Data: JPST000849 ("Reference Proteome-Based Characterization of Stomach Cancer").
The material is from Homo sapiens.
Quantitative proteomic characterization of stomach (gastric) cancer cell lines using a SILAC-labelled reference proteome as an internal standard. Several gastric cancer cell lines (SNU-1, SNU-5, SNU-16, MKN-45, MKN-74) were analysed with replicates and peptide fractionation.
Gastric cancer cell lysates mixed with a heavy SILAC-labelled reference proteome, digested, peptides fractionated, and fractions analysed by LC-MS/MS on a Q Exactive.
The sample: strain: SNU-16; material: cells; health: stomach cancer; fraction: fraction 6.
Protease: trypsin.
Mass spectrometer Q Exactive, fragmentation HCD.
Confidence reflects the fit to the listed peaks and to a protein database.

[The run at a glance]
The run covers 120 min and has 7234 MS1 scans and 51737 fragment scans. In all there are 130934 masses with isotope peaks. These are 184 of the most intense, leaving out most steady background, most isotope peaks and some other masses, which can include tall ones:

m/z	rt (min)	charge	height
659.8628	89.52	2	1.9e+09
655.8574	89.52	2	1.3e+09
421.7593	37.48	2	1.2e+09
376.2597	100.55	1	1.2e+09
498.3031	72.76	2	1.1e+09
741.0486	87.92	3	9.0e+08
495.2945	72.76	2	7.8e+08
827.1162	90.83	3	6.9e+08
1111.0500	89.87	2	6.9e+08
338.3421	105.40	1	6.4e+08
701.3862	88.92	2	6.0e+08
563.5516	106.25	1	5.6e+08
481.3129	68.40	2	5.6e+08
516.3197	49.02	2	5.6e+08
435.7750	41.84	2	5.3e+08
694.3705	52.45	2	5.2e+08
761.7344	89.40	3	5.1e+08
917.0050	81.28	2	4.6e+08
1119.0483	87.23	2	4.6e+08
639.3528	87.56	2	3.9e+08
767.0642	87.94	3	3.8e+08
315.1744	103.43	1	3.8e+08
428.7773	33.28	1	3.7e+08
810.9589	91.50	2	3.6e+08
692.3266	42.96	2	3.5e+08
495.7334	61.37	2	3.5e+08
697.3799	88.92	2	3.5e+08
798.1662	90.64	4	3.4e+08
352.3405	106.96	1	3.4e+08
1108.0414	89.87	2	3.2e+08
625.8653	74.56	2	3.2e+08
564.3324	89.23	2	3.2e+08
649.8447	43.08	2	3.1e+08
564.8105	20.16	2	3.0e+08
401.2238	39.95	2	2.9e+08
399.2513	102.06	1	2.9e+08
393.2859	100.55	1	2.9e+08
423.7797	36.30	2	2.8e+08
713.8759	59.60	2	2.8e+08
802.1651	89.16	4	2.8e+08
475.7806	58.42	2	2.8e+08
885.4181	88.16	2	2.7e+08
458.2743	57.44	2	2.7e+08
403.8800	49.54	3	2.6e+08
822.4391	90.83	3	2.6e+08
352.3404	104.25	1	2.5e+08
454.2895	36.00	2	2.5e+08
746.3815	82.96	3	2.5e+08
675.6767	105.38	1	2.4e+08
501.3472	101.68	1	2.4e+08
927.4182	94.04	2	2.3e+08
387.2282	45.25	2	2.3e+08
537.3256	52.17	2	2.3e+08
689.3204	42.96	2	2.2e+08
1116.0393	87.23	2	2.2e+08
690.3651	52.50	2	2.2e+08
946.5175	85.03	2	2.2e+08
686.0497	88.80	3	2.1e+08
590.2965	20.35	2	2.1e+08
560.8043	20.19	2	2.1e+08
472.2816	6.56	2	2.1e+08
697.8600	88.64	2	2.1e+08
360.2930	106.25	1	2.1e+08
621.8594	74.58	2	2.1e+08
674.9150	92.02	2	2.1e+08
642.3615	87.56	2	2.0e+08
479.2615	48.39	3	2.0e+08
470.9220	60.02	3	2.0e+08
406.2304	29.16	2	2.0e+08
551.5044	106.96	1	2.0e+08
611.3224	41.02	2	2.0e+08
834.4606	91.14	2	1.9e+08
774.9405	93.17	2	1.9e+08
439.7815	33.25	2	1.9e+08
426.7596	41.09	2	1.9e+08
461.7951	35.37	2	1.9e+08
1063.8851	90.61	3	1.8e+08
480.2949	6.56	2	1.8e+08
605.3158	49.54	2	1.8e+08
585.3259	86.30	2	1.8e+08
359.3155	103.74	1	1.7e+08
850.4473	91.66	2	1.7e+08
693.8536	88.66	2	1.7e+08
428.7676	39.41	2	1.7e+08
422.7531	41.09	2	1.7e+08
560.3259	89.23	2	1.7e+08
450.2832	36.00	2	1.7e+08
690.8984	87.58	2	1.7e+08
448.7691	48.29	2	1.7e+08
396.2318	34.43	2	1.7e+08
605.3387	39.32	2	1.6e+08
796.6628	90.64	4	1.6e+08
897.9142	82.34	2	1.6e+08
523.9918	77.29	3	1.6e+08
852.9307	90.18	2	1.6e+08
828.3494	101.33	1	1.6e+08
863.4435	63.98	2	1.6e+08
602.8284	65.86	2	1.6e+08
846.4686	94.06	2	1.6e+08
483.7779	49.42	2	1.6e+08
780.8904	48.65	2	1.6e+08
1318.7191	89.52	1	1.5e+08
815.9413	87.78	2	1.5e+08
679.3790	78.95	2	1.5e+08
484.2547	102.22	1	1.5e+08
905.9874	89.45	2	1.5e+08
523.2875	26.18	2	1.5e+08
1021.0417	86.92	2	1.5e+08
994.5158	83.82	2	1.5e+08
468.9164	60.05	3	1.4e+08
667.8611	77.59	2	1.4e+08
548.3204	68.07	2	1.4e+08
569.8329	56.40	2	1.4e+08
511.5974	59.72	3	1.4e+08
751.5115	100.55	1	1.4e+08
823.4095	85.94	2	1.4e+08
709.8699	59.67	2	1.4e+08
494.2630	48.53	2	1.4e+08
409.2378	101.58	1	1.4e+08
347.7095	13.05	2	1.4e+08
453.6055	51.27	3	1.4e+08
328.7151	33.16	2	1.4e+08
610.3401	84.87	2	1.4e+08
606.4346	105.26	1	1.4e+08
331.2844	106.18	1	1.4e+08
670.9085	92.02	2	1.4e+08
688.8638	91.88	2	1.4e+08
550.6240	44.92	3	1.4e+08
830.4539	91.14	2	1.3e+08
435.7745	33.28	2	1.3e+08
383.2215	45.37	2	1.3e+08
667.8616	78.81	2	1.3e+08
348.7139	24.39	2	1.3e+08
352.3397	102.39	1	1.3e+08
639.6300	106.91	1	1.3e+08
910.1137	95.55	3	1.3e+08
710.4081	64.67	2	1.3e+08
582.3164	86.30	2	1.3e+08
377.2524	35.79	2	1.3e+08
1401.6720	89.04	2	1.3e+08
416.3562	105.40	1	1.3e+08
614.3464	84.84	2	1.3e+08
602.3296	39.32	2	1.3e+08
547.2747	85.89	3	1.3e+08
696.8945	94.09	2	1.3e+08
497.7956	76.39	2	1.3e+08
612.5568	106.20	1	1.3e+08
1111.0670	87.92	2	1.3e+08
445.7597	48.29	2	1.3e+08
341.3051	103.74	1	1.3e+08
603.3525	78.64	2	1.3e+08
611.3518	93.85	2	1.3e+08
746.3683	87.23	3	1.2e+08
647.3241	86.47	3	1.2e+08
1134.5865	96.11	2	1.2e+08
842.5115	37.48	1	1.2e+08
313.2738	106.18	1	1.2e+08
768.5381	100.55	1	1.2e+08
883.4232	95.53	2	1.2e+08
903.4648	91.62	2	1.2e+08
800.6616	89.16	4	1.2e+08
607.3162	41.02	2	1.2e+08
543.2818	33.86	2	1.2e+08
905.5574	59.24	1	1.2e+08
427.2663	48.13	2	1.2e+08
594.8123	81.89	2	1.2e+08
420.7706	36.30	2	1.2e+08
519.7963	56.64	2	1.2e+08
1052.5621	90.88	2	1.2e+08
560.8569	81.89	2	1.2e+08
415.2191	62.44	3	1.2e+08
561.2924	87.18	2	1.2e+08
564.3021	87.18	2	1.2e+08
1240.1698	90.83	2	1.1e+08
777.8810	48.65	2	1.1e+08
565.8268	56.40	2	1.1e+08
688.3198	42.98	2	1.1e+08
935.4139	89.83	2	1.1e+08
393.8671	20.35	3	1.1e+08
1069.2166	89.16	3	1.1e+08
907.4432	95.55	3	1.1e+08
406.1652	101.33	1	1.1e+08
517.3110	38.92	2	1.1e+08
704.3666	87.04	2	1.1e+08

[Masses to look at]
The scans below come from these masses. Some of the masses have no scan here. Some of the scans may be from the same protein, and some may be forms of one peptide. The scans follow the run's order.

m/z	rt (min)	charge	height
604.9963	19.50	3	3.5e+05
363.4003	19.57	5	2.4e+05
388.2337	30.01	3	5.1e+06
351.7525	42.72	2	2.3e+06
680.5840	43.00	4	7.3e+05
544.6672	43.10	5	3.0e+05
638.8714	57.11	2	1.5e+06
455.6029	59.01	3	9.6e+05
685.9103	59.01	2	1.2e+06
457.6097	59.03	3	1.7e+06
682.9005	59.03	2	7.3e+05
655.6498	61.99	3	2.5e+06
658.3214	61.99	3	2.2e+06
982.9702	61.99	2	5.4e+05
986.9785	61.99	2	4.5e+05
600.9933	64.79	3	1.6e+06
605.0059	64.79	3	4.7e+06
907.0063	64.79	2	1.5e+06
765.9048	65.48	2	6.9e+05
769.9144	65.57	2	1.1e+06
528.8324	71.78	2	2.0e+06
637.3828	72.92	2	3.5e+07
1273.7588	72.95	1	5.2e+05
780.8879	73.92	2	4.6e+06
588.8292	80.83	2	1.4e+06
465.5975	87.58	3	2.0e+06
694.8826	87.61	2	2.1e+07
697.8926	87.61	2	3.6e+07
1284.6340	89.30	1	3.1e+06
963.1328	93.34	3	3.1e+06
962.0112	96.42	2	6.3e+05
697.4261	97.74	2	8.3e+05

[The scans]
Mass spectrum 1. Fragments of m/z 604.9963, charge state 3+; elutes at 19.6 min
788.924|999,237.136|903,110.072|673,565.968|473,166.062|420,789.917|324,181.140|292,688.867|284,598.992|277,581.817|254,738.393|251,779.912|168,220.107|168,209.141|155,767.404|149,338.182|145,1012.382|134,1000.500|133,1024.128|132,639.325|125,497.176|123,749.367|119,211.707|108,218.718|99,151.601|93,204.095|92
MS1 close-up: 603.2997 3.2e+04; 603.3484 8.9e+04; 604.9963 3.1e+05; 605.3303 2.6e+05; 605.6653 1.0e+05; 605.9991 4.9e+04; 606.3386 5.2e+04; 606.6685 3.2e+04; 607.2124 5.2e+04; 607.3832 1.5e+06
Interpretation: VHTVVDR(+6)PQQPMTHR(+6)
P(correct): 0.99
Competing matches: none in contention
Source protein: BAG family molecular chaperone regulator 3 (BAG3, O95817)
Fragment assignments: 110.072 is immonium H | 181.140 is y1 | 209.141 is a2 | 237.136 is b2 | 338.182 is b3 | 581.817 is y9++ | 598.992 is p-H2O+++ | 639.325 is y10++ | 688.867 is y11++ | 738.393 is y12++ | 779.912 is y13-H2O++ | 788.924 is y13++ | 1000.500 is y8

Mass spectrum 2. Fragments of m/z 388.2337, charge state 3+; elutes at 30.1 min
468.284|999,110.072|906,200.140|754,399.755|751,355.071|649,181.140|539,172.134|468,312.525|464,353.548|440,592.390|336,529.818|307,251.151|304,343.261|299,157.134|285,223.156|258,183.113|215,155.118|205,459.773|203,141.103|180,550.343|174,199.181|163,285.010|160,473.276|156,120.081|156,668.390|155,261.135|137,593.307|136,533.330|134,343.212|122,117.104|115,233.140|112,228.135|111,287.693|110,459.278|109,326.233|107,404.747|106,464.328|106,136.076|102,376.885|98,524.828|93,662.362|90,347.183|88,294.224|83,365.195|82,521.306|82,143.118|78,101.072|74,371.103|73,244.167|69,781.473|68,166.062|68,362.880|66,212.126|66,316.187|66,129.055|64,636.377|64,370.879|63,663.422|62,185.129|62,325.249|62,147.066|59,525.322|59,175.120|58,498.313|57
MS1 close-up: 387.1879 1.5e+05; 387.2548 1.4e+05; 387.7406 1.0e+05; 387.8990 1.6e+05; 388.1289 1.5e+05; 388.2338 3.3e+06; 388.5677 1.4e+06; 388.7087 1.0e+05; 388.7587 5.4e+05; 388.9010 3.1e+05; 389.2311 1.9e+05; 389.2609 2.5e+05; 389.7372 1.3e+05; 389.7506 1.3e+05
Interpretation: NIHLNLDR(+6)R(+6)
P(correct): 0.99
Competing matches: none in contention
Source protein: RNA-binding protein 8A (RBM8A, Q9Y5S9)
Fragment assignments: 110.072 is immonium H | 172.134 is y2++ | 181.140 is y1 | 200.140 is a2 | 223.156 is int IH-CO | 228.135 is b2 | 251.151 is int IH | 312.525 is y7+++ | 325.249 is y2-H2O | 326.233 is y2-NH3 | 343.212 is y5++ | 343.261 is y2 | 347.183 is b3-H2O | 365.195 is b3 | 399.755 is y6++ | 459.278 is y7-H2O++ | 459.773 is y7-NH3++ | 468.284 is y7++ | 524.828 is y8++ | 668.390 is y5-NH3 | 781.473 is y6-NH3

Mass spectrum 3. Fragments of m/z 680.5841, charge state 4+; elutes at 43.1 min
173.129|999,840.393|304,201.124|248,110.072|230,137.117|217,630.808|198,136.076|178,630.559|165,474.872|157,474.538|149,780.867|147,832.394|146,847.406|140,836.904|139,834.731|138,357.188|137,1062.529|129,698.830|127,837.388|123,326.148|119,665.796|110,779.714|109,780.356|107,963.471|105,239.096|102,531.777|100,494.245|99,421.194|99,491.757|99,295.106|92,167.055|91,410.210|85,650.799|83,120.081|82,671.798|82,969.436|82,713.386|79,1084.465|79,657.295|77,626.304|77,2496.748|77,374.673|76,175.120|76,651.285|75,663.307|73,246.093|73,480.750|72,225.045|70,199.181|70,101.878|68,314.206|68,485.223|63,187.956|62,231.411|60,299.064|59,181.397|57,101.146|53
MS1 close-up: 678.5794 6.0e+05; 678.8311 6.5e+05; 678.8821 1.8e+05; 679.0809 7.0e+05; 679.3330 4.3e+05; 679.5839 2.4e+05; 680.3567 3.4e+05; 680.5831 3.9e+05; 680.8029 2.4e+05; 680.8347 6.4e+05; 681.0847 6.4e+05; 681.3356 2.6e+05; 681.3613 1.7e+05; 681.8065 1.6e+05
Interpretation: SLPSGSHQGPVIYAQLDHSGGHHSDK(+8)
P(correct): 0.90
Competing matches: none in contention
Source protein: Myelin protein zero-like protein 1 (MPZL1, O95297)
Fragment assignments: 110.072 is immonium H | 136.076 is immonium Y | 137.117 is y1-H2O | 173.129 is a2 | 201.124 is b2 | 357.188 is y3 | 485.223 is y9++ | 494.245 is y4 | 663.307 is y12++ | 698.830 is y13++ | 780.356 is y14++ | 836.904 is y15++ | 840.393 is y24+++ | 963.471 is y18++ | 969.436 is y9 | 1084.465 is y10

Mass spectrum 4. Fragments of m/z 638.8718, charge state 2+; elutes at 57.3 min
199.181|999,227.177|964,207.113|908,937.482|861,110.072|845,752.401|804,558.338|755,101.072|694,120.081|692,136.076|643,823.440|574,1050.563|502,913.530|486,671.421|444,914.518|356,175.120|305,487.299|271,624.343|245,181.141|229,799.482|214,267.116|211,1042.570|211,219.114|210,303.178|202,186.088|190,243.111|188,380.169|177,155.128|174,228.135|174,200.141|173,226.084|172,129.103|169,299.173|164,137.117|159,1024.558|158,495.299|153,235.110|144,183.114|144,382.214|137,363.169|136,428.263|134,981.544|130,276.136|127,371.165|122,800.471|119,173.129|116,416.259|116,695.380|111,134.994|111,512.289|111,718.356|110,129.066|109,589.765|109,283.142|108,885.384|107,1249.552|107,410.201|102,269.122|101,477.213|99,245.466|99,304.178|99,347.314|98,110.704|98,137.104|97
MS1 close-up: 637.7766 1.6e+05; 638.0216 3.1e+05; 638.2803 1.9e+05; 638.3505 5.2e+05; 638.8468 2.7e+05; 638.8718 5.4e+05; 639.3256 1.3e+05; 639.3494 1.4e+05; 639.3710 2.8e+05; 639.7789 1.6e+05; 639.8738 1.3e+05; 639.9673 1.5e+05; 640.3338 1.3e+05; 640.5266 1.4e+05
Interpretation: ILLNAGAEINSR(+6)
P(correct): 0.99
Competing matches: none in contention
Source protein: Ankyrin repeat and KH domain-containing protein 1 (ANKHD1, Q8IWZ3) (or a close relative)
Fragment assignments: 181.141 is y1 | 199.181 is a2 | 227.177 is b2 | 243.111 is int NAG | 299.173 is int LNA | 382.214 is y3 | 495.299 is y4 | 624.343 is y5 | 695.380 is y6 | 752.401 is y7 | 823.440 is y8 | 937.482 is y9 | 1050.563 is y10

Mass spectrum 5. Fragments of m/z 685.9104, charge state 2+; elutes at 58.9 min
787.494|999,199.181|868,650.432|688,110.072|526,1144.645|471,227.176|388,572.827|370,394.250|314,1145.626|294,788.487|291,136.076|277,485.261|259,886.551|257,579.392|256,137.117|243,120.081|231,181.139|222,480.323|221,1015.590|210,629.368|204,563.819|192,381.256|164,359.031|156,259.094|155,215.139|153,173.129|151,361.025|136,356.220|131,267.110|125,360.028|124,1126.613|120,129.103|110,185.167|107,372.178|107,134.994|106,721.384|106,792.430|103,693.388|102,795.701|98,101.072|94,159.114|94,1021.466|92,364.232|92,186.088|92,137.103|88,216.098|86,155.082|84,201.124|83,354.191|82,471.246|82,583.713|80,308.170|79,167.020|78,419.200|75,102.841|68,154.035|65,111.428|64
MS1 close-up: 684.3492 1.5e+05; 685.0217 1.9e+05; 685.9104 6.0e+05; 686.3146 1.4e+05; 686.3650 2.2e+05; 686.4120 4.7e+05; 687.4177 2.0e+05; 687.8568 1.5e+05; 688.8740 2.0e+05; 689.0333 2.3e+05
Interpretation: LIEEVHAVVTVR(+6)
P(correct): 0.99
Competing matches: none in contention
Source protein: AP-2 complex subunit sigma (AP2S1, P53680)
Fragment assignments: 110.072 is immonium H | 173.129 is int VT-CO | 181.139 is y1 | 199.181 is a2 | 201.124 is int VT | 227.176 is b2 | 259.094 is int EE | 308.170 is int VHA | 356.220 is b3 | 364.232 is y3-NH3 | 372.178 is int IEE | 381.256 is y3 | 394.250 is y7++ | 471.246 is int IEEV | 480.323 is y4 | 485.261 is b4 | 563.819 is y10-H2O++ | 572.827 is y10++ | 579.392 is y5 | 629.368 is y11++ | 650.432 is y6 | 721.384 is b6 | 787.494 is y7 | 792.430 is b7 | 886.551 is y8 | 1015.590 is y9 | 1144.645 is y10

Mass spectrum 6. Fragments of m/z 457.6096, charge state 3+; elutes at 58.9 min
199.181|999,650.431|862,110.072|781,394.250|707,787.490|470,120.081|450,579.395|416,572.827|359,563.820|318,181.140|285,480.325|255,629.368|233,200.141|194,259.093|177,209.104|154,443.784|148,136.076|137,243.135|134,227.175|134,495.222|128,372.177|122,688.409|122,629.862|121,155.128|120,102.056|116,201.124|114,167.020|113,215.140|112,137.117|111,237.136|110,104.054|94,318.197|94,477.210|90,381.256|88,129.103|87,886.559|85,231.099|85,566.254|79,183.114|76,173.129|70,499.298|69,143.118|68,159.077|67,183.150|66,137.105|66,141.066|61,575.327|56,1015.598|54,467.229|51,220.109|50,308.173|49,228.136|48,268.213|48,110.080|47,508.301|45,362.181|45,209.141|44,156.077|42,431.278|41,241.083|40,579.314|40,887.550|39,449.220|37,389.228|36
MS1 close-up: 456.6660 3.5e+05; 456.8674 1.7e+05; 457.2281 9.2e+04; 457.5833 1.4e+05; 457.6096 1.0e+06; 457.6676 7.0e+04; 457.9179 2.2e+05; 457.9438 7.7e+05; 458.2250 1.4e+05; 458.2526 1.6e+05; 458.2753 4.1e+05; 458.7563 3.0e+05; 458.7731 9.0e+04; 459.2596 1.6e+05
Same neutral mass as scan 5, in a different charge state and at about the same time. Recurring here: that scan's y5, y6, y7, y7++, y8, y9, y10++ and y11++.
Interpretation: LIEEVHAVVTVR(+6)
P(correct): 0.99
Competing matches: none in contention
Source protein: AP-2 complex subunit sigma (AP2S1, P53680)
Fragment assignments: 102.056 is immonium E | 110.072 is immonium H | 173.129 is int VT-CO | 181.140 is y1 | 183.114 is int VT-H2O | 199.181 is a2 | 201.124 is int VT | 209.104 is int HA | 209.141 is int VH-CO | 215.140 is int IE-CO | 227.175 is b2 | 231.099 is int EE-CO | 237.136 is int VH | 241.083 is int EE-H2O | 243.135 is int IE | 259.093 is int EE | 308.173 is int VHA | 372.177 is int IEE | 381.256 is y3 | 394.250 is y7++ | 443.784 is y8++ | 480.325 is y4 | 495.222 is int EEVH | 499.298 is y9-H2O++ | 508.301 is y9++ | 563.820 is y10-H2O++ | 572.827 is y10++ | 579.395 is y5 | 629.368 is y11++ | 650.431 is y6 | 787.490 is y7 | 886.559 is y8 | 1015.598 is y9

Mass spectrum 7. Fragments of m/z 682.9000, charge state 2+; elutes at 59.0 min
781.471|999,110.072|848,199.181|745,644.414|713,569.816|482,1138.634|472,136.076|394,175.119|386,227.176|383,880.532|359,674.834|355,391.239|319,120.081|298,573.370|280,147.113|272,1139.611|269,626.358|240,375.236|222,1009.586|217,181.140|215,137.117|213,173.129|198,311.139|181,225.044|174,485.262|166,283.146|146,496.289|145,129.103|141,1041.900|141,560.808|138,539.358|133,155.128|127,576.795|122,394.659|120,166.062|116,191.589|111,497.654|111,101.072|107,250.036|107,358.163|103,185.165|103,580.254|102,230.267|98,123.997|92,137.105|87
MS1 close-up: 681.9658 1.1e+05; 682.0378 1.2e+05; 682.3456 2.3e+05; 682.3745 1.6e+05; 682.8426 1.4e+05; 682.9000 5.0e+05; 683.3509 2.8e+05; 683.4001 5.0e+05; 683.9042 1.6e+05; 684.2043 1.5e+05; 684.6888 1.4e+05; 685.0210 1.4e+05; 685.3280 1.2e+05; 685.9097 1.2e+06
Against scan 5, the neutral mass is about 6.02 Da lighter. The peaks in common include that scan's b2 and b4. Shifted by that mass: scan 5's y1 to 175.119, y3 to 375.236, y5 to 573.370, y6 to 644.414, y7 to 781.471.
Interpretation: LIEEVHAVVTVR
P(correct): 0.99
Competing matches: none in contention
Source protein: AP-2 complex subunit sigma (AP2S1, P53680)
Fragment assignments: 110.072 is immonium H | 175.119 is y1 | 199.181 is a2 | 227.176 is b2 | 358.163 is int EEV | 375.236 is y3 | 391.239 is y7++ | 485.262 is b4 | 496.289 is y9-H2O++ | 560.808 is y10-H2O++ | 569.816 is y10++ | 573.370 is y5 | 626.358 is y11++ | 644.414 is y6 | 781.471 is y7 | 880.532 is y8 | 1009.586 is y9 | 1138.634 is y10

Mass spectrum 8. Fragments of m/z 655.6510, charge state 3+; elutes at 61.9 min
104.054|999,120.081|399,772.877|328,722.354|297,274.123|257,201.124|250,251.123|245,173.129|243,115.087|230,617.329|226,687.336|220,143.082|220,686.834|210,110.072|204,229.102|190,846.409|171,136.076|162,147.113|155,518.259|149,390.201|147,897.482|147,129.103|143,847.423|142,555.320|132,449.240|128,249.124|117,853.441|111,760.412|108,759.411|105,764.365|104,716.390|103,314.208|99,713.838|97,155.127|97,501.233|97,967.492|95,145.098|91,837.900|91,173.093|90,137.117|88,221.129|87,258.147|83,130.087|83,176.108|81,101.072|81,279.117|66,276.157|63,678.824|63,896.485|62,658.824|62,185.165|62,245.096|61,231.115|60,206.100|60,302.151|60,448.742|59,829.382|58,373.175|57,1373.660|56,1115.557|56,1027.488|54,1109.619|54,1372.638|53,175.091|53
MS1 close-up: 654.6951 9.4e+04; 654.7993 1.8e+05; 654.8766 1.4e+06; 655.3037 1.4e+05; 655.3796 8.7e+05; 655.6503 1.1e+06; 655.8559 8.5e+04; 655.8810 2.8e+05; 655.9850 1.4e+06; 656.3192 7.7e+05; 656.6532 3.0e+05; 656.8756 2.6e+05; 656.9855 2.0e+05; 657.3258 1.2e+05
Interpretation: AAMFTAGSNFNHVVQNEK
P(correct): 0.99
Competing matches: none in contention
Source protein: Protein-S-isoprenylcysteine O-methyltransferase (ICMT, O60725)
Fragment assignments: 101.072 is immonium Q | 104.054 is immonium M | 110.072 is immonium H | 115.087 is a2 | 120.081 is immonium F | 129.103 is y1-H2O | 130.087 is y1-NH3 | 143.082 is b2 | 145.098 is int TA-CO | 147.113 is y1 | 173.093 is int TA | 221.129 is int FT-CO | 231.115 is int FT-H2O | 249.124 is int FT | 251.123 is y4-NH3++ | 258.147 is y2-H2O | 274.123 is b3 | 276.157 is y2 | 279.117 is int MF | 373.175 is y3-NH3 | 390.201 is y3 | 501.233 is y4-NH3 | 518.259 is y4 | 617.329 is y5 | 686.834 is y12++ | 687.336 is y12++ 13C | 713.838 is y13-NH3++ | 716.390 is y6 | 722.354 is y13++ | 764.365 is y14-NH3++ | 772.877 is y14++ | 837.900 is y15-NH3++ | 846.409 is y15++ | 853.441 is y7 | 967.492 is y8 | 1372.638 is y12

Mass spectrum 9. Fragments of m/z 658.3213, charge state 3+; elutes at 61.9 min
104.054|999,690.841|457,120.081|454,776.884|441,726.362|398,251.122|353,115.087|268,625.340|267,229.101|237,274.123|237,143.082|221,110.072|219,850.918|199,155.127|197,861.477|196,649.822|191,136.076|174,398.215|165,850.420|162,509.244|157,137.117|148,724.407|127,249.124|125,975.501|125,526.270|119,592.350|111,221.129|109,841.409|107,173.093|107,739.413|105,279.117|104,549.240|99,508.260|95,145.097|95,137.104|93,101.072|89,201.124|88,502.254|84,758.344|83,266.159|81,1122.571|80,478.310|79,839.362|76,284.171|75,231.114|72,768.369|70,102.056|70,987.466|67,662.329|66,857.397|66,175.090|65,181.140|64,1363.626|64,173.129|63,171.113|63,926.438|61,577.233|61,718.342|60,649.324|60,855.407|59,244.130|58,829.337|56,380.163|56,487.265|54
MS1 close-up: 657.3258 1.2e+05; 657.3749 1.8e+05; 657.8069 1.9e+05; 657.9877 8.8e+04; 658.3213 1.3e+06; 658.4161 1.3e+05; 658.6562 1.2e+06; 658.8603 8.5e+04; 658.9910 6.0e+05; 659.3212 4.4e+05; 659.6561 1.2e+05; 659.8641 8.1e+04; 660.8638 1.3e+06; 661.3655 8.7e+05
Compared with scan 8, this peptide measures about 8.01 Da heavier. Shared peaks include scan 8's b2 and b3. Moved by the same mass: scan 8's y1 to 155.127, y2 to 284.171, y3 to 398.215, y4 to 526.270, y5 to 625.340.
Interpretation: AAMFTAGSNFNHVVQNEK(+8)
P(correct): 0.99
Competing matches: none in contention
Source protein: Protein-S-isoprenylcysteine O-methyltransferase (ICMT, O60725)
Fragment assignments: 101.072 is immonium Q | 102.056 is immonium E | 104.054 is immonium M | 110.072 is immonium H | 115.087 is a2 | 120.081 is immonium F | 137.117 is y1-H2O | 143.082 is b2 | 145.097 is int TA-CO | 155.127 is y1 | 173.093 is int TA | 221.129 is int FT-CO | 231.114 is int FT-H2O | 249.124 is int FT | 251.122 is int MF-CO | 266.159 is y2-H2O | 274.123 is b3 | 279.117 is int MF | 284.171 is y2 | 380.163 is int MFT | 398.215 is y3 | 508.260 is y4-H2O | 509.244 is y4-NH3 | 526.270 is y4 | 625.340 is y5 | 662.329 is y11++ | 690.841 is y12++ | 724.407 is y6 | 726.362 is y13++ | 768.369 is y14-NH3++ | 776.884 is y14++ | 841.409 is y15-H2O++ | 850.420 is y15++ | 850.918 is y15++ 13C | 861.477 is y7 | 975.501 is y8 | 1122.571 is y9

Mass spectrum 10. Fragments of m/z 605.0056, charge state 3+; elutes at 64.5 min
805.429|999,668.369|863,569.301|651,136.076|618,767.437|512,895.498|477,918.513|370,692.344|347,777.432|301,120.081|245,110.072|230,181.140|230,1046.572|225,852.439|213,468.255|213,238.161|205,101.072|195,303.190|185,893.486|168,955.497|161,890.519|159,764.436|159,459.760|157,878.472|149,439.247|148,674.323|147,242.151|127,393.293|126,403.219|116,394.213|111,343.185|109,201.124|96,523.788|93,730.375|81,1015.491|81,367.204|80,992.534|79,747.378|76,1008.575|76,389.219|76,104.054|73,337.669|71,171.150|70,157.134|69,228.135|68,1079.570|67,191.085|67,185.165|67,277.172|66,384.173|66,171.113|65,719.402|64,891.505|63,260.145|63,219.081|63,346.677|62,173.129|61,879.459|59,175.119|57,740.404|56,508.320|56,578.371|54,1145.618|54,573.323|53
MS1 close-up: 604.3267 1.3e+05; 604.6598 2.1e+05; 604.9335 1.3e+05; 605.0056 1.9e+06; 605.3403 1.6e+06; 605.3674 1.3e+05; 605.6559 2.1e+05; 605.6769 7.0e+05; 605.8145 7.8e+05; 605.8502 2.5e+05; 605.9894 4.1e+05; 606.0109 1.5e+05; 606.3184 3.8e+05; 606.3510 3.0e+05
Interpretation: NR(+6)PSSGSLIQVVTTEGR(+6)
P(correct): 0.99
Competing matches: none in contention
Source protein: Dihydropteridine reductase (QDPR, P09417)
Fragment assignments: 101.072 is immonium Q | 173.129 is int SL-CO | 181.140 is y1 | 201.124 is int SL | 228.135 is int QV | 238.161 is y2 | 242.151 is int IQ | 260.145 is b2-NH3 | 277.172 is b2 | 337.669 is b7-H2O++ | 346.677 is b7++ | 367.204 is y3 | 394.213 is b8-H2O++ | 403.219 is b8++ | 439.247 is y8-H2O++ | 459.760 is b9++ | 468.255 is y4 | 523.788 is b10++ | 569.301 is y5 | 573.323 is b11++ | 668.369 is y6 | 692.344 is b7 | 767.437 is y7 | 777.432 is a8 | 805.429 is b8 | 878.472 is y8-NH3 | 890.519 is a9 | 895.498 is y8 | 918.513 is b9 | 1008.575 is y9 | 1046.572 is b10

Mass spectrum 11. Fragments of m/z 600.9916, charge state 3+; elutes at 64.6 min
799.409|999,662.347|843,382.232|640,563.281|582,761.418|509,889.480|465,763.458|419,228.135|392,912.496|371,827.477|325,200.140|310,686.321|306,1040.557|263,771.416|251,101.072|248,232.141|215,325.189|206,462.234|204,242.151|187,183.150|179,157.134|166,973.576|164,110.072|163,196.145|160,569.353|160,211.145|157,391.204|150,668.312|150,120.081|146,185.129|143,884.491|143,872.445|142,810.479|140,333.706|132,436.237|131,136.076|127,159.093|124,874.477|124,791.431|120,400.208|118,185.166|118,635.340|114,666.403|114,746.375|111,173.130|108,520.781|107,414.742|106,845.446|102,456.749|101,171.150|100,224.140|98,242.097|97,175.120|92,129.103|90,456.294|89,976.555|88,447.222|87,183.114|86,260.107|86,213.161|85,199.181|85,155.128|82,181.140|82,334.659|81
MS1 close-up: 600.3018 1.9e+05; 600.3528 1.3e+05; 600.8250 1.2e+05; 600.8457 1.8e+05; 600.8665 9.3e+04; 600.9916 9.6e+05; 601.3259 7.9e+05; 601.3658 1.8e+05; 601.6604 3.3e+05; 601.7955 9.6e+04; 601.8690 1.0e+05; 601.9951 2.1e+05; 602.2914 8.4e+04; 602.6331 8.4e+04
Interpretation: NRPSSGSLIQVVTTEGR
P(correct): 0.99
Competing matches: none in contention
Source protein: Dihydropteridine reductase (QDPR, P09417)
Fragment assignments: 101.072 is immonium Q | 175.120 is y1 | 200.140 is int QV-CO | 228.135 is int QV | 232.141 is y2 | 242.151 is int IQ | 334.659 is b7-H2O++ | 391.204 is b8-H2O++ | 400.208 is b8++ | 436.237 is y8-H2O++ | 456.749 is b9++ | 462.234 is y4 | 520.781 is b10++ | 563.281 is y5 | 662.347 is y6 | 668.312 is b7-H2O | 686.321 is b7 | 761.418 is y7 | 771.416 is a8 | 799.409 is b8 | 872.445 is y8-NH3 | 889.480 is y8 | 912.496 is b9 | 1040.557 is b10

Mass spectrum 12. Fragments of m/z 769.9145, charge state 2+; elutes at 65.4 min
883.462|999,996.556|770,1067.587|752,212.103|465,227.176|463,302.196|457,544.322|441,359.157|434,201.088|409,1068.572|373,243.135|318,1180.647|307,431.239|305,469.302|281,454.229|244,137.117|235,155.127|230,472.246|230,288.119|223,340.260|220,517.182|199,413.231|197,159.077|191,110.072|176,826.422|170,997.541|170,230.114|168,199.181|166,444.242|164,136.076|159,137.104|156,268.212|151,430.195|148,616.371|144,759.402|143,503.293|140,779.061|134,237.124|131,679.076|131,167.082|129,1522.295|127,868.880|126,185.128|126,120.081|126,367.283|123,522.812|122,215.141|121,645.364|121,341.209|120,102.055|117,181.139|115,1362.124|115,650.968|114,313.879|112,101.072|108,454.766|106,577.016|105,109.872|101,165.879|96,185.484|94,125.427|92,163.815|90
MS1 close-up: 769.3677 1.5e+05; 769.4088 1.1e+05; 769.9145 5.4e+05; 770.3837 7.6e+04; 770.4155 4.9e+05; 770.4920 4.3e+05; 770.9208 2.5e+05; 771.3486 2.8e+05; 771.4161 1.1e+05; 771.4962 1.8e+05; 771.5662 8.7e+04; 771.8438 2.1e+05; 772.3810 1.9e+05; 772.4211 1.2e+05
Interpretation: ASAELALGENSEVLK(+8)
P(correct): 0.99
Competing matches: none in contention
Source protein: Aspartate aminotransferase, mitochondrial (GOT2, P00505)
Fragment assignments: 102.055 is immonium E | 137.117 is y1-H2O | 155.127 is y1 | 159.077 is b2 | 212.103 is b3-H2O | 230.114 is b3 | 268.212 is y2 | 288.119 is int SAE | 359.157 is b4 | 367.283 is y3 | 430.195 is int NSEV | 454.229 is b5-H2O | 472.246 is b5 | 883.462 is y8 | 996.556 is y9 | 1067.587 is y10

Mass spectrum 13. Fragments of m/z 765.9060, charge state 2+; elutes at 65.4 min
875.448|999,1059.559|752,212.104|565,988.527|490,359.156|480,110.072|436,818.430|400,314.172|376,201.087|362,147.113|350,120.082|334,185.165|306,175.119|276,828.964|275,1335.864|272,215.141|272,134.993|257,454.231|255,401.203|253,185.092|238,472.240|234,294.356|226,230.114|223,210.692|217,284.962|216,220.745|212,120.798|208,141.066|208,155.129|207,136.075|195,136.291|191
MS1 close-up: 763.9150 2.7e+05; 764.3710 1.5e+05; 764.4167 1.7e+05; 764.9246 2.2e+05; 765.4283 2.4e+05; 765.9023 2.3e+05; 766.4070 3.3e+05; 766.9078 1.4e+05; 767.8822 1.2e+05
Against scan 12, the neutral mass is about 8.02 Da lighter. The peaks in common include that scan's b3, b4 and b5. Moved by the same mass: scan 12's y1 to 147.113, y8 to 875.448, y9 to 988.527, y10 to 1059.559.
Interpretation: ASAELALGENSEVLK
P(correct): 0.99
Competing matches: none in contention
Source protein: Aspartate aminotransferase, mitochondrial (GOT2, P00505)
Fragment assignments: 141.066 is b2-H2O | 147.113 is y1 | 201.087 is int AE | 212.104 is b3-H2O | 230.114 is b3 | 314.172 is int AEL | 359.156 is b4 | 401.203 is y7-NH3++ | 454.231 is b5-H2O | 472.240 is b5 | 818.430 is y7 | 875.448 is y8 | 988.527 is y9 | 1059.559 is y10

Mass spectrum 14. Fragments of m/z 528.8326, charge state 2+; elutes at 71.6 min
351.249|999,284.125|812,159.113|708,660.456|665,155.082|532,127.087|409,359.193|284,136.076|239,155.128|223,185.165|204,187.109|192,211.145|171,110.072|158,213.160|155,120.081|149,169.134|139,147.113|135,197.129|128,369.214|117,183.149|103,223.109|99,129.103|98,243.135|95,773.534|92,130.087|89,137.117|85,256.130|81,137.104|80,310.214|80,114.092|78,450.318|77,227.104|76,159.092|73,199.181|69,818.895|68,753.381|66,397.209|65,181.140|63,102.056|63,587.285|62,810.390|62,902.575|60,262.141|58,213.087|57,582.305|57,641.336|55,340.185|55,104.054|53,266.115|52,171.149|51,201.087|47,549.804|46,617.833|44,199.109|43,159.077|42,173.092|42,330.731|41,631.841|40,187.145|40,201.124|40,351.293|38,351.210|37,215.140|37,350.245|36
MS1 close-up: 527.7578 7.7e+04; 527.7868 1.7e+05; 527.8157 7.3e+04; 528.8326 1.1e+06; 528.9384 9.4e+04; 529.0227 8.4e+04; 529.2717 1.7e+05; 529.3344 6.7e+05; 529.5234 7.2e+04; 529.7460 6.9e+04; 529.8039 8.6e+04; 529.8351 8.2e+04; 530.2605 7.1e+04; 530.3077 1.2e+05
Interpretation: GPELPLVPVK(+8)
P(correct): 0.99
Competing matches: none in contention
Source protein: U5 small nuclear ribonucleoprotein 40 kDa protein (SNRNP40, Q96DI7)
Fragment assignments: 102.056 is immonium E | 127.087 is a2 | 137.117 is y1-H2O | 155.082 is b2 | 155.128 is y1 | 169.134 is int VP-CO | 183.149 is int LP-CO | 185.165 is int LV-CO | 197.129 is int VP | 199.109 is int PE-CO | 211.145 is int LP | 213.160 is int LV | 215.140 is int EL-CO | 227.104 is int PE | 243.135 is int EL | 256.130 is a3 | 266.115 is b3-H2O | 284.125 is b3 | 310.214 is int PLV | 330.731 is y6++ | 340.185 is int PEL | 351.249 is y3 | 369.214 is a4 | 397.209 is b4 | 450.318 is y4 | 660.456 is y6 | 773.534 is y7 | 902.575 is y8

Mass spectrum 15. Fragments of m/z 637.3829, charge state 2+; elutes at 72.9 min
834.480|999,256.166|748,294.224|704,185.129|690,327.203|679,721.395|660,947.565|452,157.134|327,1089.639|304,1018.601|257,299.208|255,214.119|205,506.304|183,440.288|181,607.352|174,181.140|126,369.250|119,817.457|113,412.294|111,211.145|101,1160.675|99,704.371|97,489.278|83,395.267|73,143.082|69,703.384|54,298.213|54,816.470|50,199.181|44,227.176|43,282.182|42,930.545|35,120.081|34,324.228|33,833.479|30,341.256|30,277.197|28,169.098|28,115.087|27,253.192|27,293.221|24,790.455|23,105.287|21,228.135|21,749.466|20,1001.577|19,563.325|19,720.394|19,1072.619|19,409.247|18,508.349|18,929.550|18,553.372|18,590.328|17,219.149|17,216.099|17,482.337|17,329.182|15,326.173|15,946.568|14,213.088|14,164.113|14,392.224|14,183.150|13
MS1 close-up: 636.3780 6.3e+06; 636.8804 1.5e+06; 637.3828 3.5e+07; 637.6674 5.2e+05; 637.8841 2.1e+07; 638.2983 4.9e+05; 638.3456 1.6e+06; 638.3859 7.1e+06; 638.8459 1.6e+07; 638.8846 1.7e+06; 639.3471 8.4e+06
Interpretation: IAAAILNTPDLR(+6)
P(correct): 0.99
Competing matches: none in contention
Source protein: Aspartate aminotransferase, mitochondrial (GOT2, P00505)
Fragment assignments: 115.087 is int AA-CO | 143.082 is int AA | 157.134 is a2 | 164.113 is y1-NH3 | 181.140 is y1 | 185.129 is b2 | 199.181 is int IL-CO | 213.088 is int PD | 214.119 is int AAA | 216.099 is int NT | 227.176 is int IL | 228.135 is int LN | 256.166 is b3 | 277.197 is y2-NH3 | 294.224 is y2 | 298.213 is int AIL | 299.208 is a4 | 326.173 is int PDL | 327.203 is b4 | 329.182 is int LNT | 369.250 is int AAIL | 392.224 is y3-NH3 | 409.247 is y3 | 412.294 is a5 | 440.288 is b5 | 489.278 is y4-NH3 | 506.304 is y4 | 553.372 is b6 | 590.328 is y5-NH3 | 607.352 is y5 | 703.384 is y6-H2O | 704.371 is y6-NH3 | 721.395 is y6 | 816.470 is y7-H2O | 817.457 is y7-NH3 | 834.480 is y7 | 929.550 is y8-H2O | 930.545 is y8-NH3 | 947.565 is y8 | 1001.577 is y9-NH3 | 1018.601 is y9 | 1072.619 is y10-NH3 | 1089.639 is y10 | 1160.675 is y11

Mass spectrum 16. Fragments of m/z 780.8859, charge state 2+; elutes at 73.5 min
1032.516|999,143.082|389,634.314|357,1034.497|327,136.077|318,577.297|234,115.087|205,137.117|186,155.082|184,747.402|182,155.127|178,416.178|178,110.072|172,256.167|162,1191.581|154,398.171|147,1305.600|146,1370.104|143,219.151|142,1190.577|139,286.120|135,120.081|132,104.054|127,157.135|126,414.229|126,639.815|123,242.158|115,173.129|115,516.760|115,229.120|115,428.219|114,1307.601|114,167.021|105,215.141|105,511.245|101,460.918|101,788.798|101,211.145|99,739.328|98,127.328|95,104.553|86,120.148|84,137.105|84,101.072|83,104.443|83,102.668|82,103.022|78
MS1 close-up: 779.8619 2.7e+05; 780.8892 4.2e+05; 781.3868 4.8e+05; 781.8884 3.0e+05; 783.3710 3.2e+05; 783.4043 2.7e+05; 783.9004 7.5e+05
Interpretation: AALDGTPGMIGYGMAK(+8)
P(correct): 0.99
Competing matches: none in contention
Source protein: Dihydropteridine reductase (QDPR, P09417)
Fragment assignments: 104.054 is immonium M | 115.087 is a2 | 136.077 is immonium Y | 137.117 is y1-H2O | 143.082 is b2 | 155.082 is int PG | 155.127 is y1 | 229.120 is int LD | 256.167 is b3 | 414.229 is y4 | 428.219 is b5 | 511.245 is b6-H2O | 516.760 is y10++ | 577.297 is y5 | 634.314 is y6 | 747.402 is y7 | 1032.516 is y10 | 1190.577 is y12 | 1191.581 is y12 13C | 1305.600 is y13

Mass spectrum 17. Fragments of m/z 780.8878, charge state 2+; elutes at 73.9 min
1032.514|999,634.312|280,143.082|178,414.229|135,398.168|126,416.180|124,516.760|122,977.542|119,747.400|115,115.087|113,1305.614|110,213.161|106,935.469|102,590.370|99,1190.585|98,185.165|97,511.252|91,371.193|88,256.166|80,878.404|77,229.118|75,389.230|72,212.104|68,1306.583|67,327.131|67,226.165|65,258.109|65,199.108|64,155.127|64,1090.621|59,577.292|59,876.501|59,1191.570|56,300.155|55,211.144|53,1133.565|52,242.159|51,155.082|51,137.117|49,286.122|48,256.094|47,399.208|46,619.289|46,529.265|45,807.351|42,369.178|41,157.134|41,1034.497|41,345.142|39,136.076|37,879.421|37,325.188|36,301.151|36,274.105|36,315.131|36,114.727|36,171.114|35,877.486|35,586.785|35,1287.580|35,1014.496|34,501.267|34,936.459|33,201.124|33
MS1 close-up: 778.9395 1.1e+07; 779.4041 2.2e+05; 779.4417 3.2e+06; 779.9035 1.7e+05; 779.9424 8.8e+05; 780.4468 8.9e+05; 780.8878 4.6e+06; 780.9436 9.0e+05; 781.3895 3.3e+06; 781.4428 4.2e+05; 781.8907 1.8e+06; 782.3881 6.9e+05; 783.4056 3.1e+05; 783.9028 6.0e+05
Same precursor as scan 16 and at about the same time. Recurring here: that scan's y4, y5, y6, y7, y10, y10++, y12 and y13.
Interpretation: AALDGTPGMIGYGMAK(+8)
P(correct): 0.99
Competing matches: none in contention
Source protein: Dihydropteridine reductase (QDPR, P09417)
Fragment assignments: 115.087 is a2 | 136.076 is immonium Y | 137.117 is y1-H2O | 143.082 is b2 | 155.082 is int PG | 155.127 is y1 | 171.114 is int IG | 199.108 is int TP | 201.124 is int LD-CO | 226.165 is y2 | 229.118 is int LD | 256.094 is int DGT-H2O | 256.166 is b3 | 274.105 is int DGT | 286.122 is int PGM | 300.155 is int ALD | 371.193 is b4 | 399.208 is int PGMI | 414.229 is y4 | 501.267 is a6 | 511.252 is b6-H2O | 516.760 is y10++ | 529.265 is b6 | 577.292 is y5 | 586.785 is y12-H2O++ | 619.289 is int PGMIGY | 634.312 is y6 | 747.400 is y7 | 935.469 is y9 | 1032.514 is y10 | 1133.565 is y11 | 1190.585 is y12 | 1305.614 is y13

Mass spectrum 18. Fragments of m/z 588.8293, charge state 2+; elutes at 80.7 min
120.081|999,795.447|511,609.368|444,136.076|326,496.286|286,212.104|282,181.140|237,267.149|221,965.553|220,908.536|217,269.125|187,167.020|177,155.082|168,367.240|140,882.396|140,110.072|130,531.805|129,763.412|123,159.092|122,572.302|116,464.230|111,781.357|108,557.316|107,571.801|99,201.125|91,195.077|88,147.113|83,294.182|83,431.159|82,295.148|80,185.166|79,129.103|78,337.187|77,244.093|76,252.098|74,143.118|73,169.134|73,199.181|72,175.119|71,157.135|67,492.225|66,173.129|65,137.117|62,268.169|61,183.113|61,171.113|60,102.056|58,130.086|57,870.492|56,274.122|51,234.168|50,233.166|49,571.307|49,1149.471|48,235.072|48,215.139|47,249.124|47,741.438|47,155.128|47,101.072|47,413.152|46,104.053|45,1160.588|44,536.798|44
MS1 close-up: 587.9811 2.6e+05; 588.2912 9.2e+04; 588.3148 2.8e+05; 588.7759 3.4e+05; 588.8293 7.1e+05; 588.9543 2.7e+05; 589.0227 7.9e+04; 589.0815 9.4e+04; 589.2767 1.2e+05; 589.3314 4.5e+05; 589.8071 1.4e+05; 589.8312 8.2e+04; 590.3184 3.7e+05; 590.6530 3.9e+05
Interpretation: NPGLWLESVR(+6)
P(correct): 0.99
Competing matches: none in contention
Source protein: Pre-mRNA-processing factor 6 (PRPF6, O94906)
Fragment assignments: 102.056 is immonium E | 159.092 is immonium W | 181.140 is y1 | 195.077 is b2-NH3 | 212.104 is b2 | 252.098 is b3-NH3 | 269.125 is b3 | 367.240 is y3 | 496.286 is y4 | 531.805 is y9++ | 609.368 is y5 | 795.447 is y6 | 908.536 is y7 | 965.553 is y8

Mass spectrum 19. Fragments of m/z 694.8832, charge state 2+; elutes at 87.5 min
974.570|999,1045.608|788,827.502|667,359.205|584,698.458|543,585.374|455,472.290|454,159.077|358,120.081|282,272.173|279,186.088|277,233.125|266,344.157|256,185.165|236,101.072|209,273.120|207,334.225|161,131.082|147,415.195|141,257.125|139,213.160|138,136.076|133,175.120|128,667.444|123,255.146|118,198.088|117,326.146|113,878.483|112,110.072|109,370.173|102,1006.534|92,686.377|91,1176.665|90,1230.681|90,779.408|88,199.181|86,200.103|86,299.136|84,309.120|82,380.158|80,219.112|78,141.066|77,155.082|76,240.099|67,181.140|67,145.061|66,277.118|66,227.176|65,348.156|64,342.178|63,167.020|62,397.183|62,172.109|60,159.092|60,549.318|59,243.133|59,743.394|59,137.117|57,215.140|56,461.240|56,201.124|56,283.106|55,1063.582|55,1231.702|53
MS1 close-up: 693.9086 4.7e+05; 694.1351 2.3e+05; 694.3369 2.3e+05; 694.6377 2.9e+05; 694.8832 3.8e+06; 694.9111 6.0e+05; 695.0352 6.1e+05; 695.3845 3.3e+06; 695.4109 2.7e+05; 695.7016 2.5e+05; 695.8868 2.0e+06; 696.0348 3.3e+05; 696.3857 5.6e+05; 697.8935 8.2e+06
Interpretation: ASGQAFELILSPR
P(correct): 0.99
Competing matches: none in contention
Source protein: Stathmin (STMN1, P16949)
Fragment assignments: 101.072 is immonium Q | 120.081 is immonium F | 131.082 is a2 | 141.066 is b2-H2O | 145.061 is int SG | 159.077 is b2 | 172.109 is int QA-CO | 175.120 is y1 | 186.088 is int GQ | 198.088 is b3-H2O | 199.181 is int LI-CO | 200.103 is int QA | 201.124 is int LS | 215.140 is int EL-CO | 219.112 is int AF | 227.176 is int LI | 243.133 is int EL | 255.146 is y2-NH3 | 257.125 is int GQA | 272.173 is y2 | 273.120 is int SGQ | 277.118 is int FE | 326.146 is b4-H2O | 342.178 is y3-NH3 | 344.157 is b4 | 348.156 is int AFE | 359.205 is y3 | 397.183 is b5-H2O | 415.195 is b5 | 461.240 is int AFEL | 472.290 is y4 | 585.374 is y5 | 698.458 is y6 | 827.502 is y7 | 974.570 is y8 | 1045.608 is y9 | 1230.681 is y11

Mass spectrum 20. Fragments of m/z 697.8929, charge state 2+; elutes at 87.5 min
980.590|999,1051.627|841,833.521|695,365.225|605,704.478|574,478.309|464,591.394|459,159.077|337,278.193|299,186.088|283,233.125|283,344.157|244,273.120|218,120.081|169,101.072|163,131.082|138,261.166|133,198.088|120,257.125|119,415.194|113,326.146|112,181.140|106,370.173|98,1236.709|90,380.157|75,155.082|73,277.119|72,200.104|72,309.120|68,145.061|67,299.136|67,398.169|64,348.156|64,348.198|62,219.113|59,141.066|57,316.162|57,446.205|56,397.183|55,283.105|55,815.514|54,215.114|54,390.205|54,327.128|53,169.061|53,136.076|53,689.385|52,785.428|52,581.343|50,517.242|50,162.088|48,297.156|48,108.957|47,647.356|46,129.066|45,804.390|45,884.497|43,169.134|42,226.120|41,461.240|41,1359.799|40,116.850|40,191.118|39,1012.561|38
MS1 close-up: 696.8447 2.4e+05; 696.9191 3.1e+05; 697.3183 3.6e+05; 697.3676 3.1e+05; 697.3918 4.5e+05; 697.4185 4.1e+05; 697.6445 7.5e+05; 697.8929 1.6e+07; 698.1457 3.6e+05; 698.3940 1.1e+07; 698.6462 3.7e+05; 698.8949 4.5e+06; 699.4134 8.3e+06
Relative to scan 19, this peptide measures about 6.02 Da heavier. The peaks in common include that scan's b2, b4 and b5. Moved by the same mass: scan 19's y1 to 181.140, y2 to 278.193, y3 to 365.225, y4 to 478.309, y5 to 591.394.
Interpretation: ASGQAFELILSPR(+6)
P(correct): 0.99
Competing matches: none in contention
Source protein: Stathmin (STMN1, P16949)
Fragment assignments: 101.072 is immonium Q | 120.081 is immonium F | 131.082 is a2 | 141.066 is b2-H2O | 145.061 is int SG | 159.077 is b2 | 181.140 is y1 | 186.088 is int GQ | 191.118 is int AF-CO | 198.088 is b3-H2O | 200.104 is int QA | 219.113 is int AF | 257.125 is int GQA | 261.166 is y2-NH3 | 273.120 is int SGQ | 277.119 is int FE | 278.193 is y2 | 316.162 is a4 | 326.146 is b4-H2O | 327.128 is b4-NH3 | 344.157 is b4 | 348.156 is int AFE | 348.198 is y3-NH3 | 365.225 is y3 | 390.205 is int FEL | 397.183 is b5-H2O | 398.169 is b5-NH3 | 415.194 is b5 | 461.240 is int AFEL | 478.309 is y4 | 581.343 is y10-H2O++ | 591.394 is y5 | 689.385 is p-NH3++ | 704.478 is y6 | 804.390 is b8 | 815.514 is y7-H2O | 833.521 is y7 | 980.590 is y8 | 1051.627 is y9 | 1236.709 is y11

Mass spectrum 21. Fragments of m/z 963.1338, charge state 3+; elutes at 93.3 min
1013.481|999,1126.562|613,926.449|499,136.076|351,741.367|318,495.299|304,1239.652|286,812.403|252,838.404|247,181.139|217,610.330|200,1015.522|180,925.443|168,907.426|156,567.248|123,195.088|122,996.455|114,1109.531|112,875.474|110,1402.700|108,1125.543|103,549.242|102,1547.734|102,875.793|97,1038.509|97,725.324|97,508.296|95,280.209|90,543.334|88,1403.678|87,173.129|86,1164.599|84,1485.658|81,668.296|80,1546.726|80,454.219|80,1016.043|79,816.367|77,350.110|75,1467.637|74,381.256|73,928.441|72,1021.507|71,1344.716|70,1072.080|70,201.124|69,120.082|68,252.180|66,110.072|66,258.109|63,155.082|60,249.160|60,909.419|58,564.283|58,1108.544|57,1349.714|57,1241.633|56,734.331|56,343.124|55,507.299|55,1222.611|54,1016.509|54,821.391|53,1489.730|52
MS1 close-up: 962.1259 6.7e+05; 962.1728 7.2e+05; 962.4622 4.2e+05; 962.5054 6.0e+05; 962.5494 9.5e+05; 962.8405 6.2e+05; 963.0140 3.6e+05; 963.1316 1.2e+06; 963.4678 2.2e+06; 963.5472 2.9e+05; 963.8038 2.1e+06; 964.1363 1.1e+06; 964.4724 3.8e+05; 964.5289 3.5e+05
Interpretation: GHADSVTGLSLSSEGSYLLSNAMDNTVR(+6)
P(correct): 0.99
Competing matches: none in contention
Source protein: U5 small nuclear ribonucleoprotein 40 kDa protein (SNRNP40, Q96DI7)
Fragment assignments: 110.072 is immonium H | 136.076 is immonium Y | 173.129 is int VT-CO | 181.139 is y1 | 195.088 is b2 | 201.124 is int VT | 280.209 is y2 | 381.256 is y3 | 454.219 is b10-H2O++ | 495.299 is y4 | 549.242 is b6-H2O | 567.248 is b6 | 610.330 is y5 | 668.296 is b7 | 725.324 is b8 | 734.331 is b16-H2O++ | 741.367 is y6 | 812.403 is y7 | 838.404 is b9 | 907.426 is b10-H2O | 909.419 is y8-NH3 | 925.443 is b10 | 926.449 is y8 | 996.455 is y9-NH3 | 1013.481 is y9 | 1016.509 is y19-H2O++ | 1038.509 is b11 | 1108.544 is y10-H2O | 1109.531 is y10-NH3 | 1125.543 is b12 | 1126.562 is y10 | 1222.611 is y11-NH3 | 1239.652 is y11 | 1402.700 is y12 | 1485.658 is b16 | 1489.730 is y13

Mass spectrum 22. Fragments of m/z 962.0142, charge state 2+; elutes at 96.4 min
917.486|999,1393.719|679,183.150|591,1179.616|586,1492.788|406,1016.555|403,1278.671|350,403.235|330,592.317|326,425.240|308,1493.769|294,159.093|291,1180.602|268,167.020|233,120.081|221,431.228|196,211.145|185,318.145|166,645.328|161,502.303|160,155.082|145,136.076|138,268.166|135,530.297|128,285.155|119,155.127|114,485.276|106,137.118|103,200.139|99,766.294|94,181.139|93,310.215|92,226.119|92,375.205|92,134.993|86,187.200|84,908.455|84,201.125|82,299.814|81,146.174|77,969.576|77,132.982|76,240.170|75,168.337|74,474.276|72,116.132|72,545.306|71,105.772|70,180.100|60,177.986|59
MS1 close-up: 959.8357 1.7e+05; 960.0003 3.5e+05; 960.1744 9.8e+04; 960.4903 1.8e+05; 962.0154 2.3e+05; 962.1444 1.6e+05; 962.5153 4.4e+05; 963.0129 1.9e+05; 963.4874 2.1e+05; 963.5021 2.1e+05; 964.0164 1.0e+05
Interpretation: YGPIVDVYVPLDFYTR(+6)
P(correct): 0.90
Competing matches: none in contention
Source protein: Serine/arginine-rich splicing factor 10 (SRSF10, O75494)
Fragment assignments: 120.081 is immonium F | 136.076 is immonium Y | 155.082 is int GP | 181.139 is y1 | 183.150 is int PI-CO | 211.145 is int PI | 268.166 is int GPI | 310.215 is int PIV | 318.145 is b3 | 403.235 is a4 | 425.240 is int PIVD | 431.228 is b4 | 502.303 is a5 | 530.297 is b5 | 592.317 is y4 | 645.328 is b6 | 917.486 is y7 | 1016.555 is y8 | 1179.616 is y9 | 1278.671 is y10 | 1393.719 is y11 | 1492.788 is y12

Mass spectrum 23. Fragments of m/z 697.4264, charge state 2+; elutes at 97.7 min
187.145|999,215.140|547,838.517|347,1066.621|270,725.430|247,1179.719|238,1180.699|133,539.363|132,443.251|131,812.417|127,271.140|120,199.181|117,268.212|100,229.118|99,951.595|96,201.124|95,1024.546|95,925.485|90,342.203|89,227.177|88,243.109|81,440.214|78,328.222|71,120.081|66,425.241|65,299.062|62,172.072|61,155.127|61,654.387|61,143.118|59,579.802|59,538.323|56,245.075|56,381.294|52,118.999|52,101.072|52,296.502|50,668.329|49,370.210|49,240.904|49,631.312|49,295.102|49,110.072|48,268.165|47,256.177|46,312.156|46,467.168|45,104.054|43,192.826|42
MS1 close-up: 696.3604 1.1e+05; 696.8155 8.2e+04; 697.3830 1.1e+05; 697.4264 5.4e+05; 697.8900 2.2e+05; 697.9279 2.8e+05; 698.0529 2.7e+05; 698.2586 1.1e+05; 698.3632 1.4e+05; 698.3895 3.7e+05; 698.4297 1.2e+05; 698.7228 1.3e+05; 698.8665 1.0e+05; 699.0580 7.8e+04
Interpretation: TLLDILADGTILK(+8)
P(correct): 0.99
Competing matches: none in contention
Source protein: Exonuclease 3'-5' domain-containing protein 2 (EXD2, Q9NVH0)
Fragment assignments: 155.127 is y1 | 187.145 is a2 | 199.181 is int LL-CO | 201.124 is int LD-CO | 215.140 is b2 | 227.177 is int LL | 229.118 is int LD | 268.212 is y2 | 328.222 is b3 | 342.203 is int LLD | 381.294 is y3 | 425.241 is b4-H2O | 443.251 is b4 | 538.323 is b5-H2O | 539.363 is y5 | 654.387 is y6 | 725.430 is y7 | 838.517 is y8 | 951.595 is y9 | 1066.621 is y10 | 1179.719 is y11

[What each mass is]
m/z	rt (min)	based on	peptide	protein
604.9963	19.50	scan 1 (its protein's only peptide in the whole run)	VHTVVDR(+6)PQQPMTHR(+6)	BAG3 (rests on one peptide)
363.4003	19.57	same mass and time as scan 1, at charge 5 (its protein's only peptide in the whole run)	VHTVVDR(+6)PQQPMTHR(+6)	BAG3 (rests on one peptide)
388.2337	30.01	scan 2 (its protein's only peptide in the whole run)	NIHLNLDR(+6)R(+6)	RBM8A (rests on one peptide)
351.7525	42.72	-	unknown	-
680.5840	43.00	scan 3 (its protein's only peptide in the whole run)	SLPSGSHQGPVIYAQLDHSGGHHSDK(+8)	MPZL1 (rests on one peptide)
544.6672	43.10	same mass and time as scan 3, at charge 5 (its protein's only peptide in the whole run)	SLPSGSHQGPVIYAQLDHSGGHHSDK(+8)	MPZL1 (rests on one peptide)
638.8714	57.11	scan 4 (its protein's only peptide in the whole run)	ILLNAGAEINSR(+6)	ANKHD1 (or a close relative) (rests on one peptide)
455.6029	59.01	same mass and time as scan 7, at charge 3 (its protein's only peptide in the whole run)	LIEEVHAVVTVR	AP2S1 (rests on one peptide)
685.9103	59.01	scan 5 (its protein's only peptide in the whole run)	LIEEVHAVVTVR(+6)	AP2S1 (rests on one peptide)
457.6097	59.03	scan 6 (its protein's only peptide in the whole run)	LIEEVHAVVTVR(+6)	AP2S1 (rests on one peptide)
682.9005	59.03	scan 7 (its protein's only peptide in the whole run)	LIEEVHAVVTVR	AP2S1 (rests on one peptide)
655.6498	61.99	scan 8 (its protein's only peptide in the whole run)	AAMFTAGSNFNHVVQNEK	ICMT (rests on one peptide)
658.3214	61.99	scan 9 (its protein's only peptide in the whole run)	AAMFTAGSNFNHVVQNEK(+8)	ICMT (rests on one peptide)
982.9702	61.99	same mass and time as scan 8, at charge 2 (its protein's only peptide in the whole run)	AAMFTAGSNFNHVVQNEK	ICMT (rests on one peptide)
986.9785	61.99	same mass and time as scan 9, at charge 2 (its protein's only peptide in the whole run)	AAMFTAGSNFNHVVQNEK(+8)	ICMT (rests on one peptide)
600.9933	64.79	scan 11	NRPSSGSLIQVVTTEGR	QDPR
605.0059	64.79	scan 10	NR(+6)PSSGSLIQVVTTEGR(+6)	QDPR
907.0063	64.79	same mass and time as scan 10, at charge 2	NR(+6)PSSGSLIQVVTTEGR(+6)	QDPR
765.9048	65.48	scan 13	ASAELALGENSEVLK	GOT2
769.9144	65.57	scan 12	ASAELALGENSEVLK(+8)	GOT2
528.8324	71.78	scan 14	GPELPLVPVK(+8)	SNRNP40
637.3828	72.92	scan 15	IAAAILNTPDLR(+6)	GOT2
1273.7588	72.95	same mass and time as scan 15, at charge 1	IAAAILNTPDLR(+6)	GOT2
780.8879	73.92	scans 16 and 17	AALDGTPGMIGYGMAK(+8)	QDPR
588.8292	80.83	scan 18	NPGLWLESVR(+6)	PRPF6
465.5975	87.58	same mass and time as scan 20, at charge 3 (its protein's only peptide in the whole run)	ASGQAFELILSPR(+6)	STMN1 (rests on one peptide)
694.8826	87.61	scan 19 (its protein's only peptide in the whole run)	ASGQAFELILSPR	STMN1 (rests on one peptide)
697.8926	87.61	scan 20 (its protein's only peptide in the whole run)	ASGQAFELILSPR(+6)	STMN1 (rests on one peptide)
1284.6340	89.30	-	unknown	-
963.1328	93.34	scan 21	GHADSVTGLSLSSEGSYLLSNAMDNTVR(+6)	SNRNP40
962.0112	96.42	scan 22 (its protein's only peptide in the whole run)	YGPIVDVYVPLDFYTR(+6)	SRSF10 (rests on one peptide)
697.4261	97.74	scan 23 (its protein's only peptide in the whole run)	TLLDILADGTILK(+8)	EXD2 (rests on one peptide)

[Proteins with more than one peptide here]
- Scans 10, 11, 16 and 17: 2 peptides of Dihydropteridine reductase (QDPR, P09417). These scans cover residues 139-154 and 220-236 of its 244 residues.
- Scans 12, 13 and 15: 2 peptides of Aspartate aminotransferase, mitochondrial (GOT2, P00505). These scans cover residues 108-122 and 326-337 of its 430 residues.
- Scans 14 and 21: 2 peptides of U5 small nuclear ribonucleoprotein 40 kDa protein (SNRNP40, Q96DI7). These scans cover residues 9-18 and 233-260 of its 357 residues.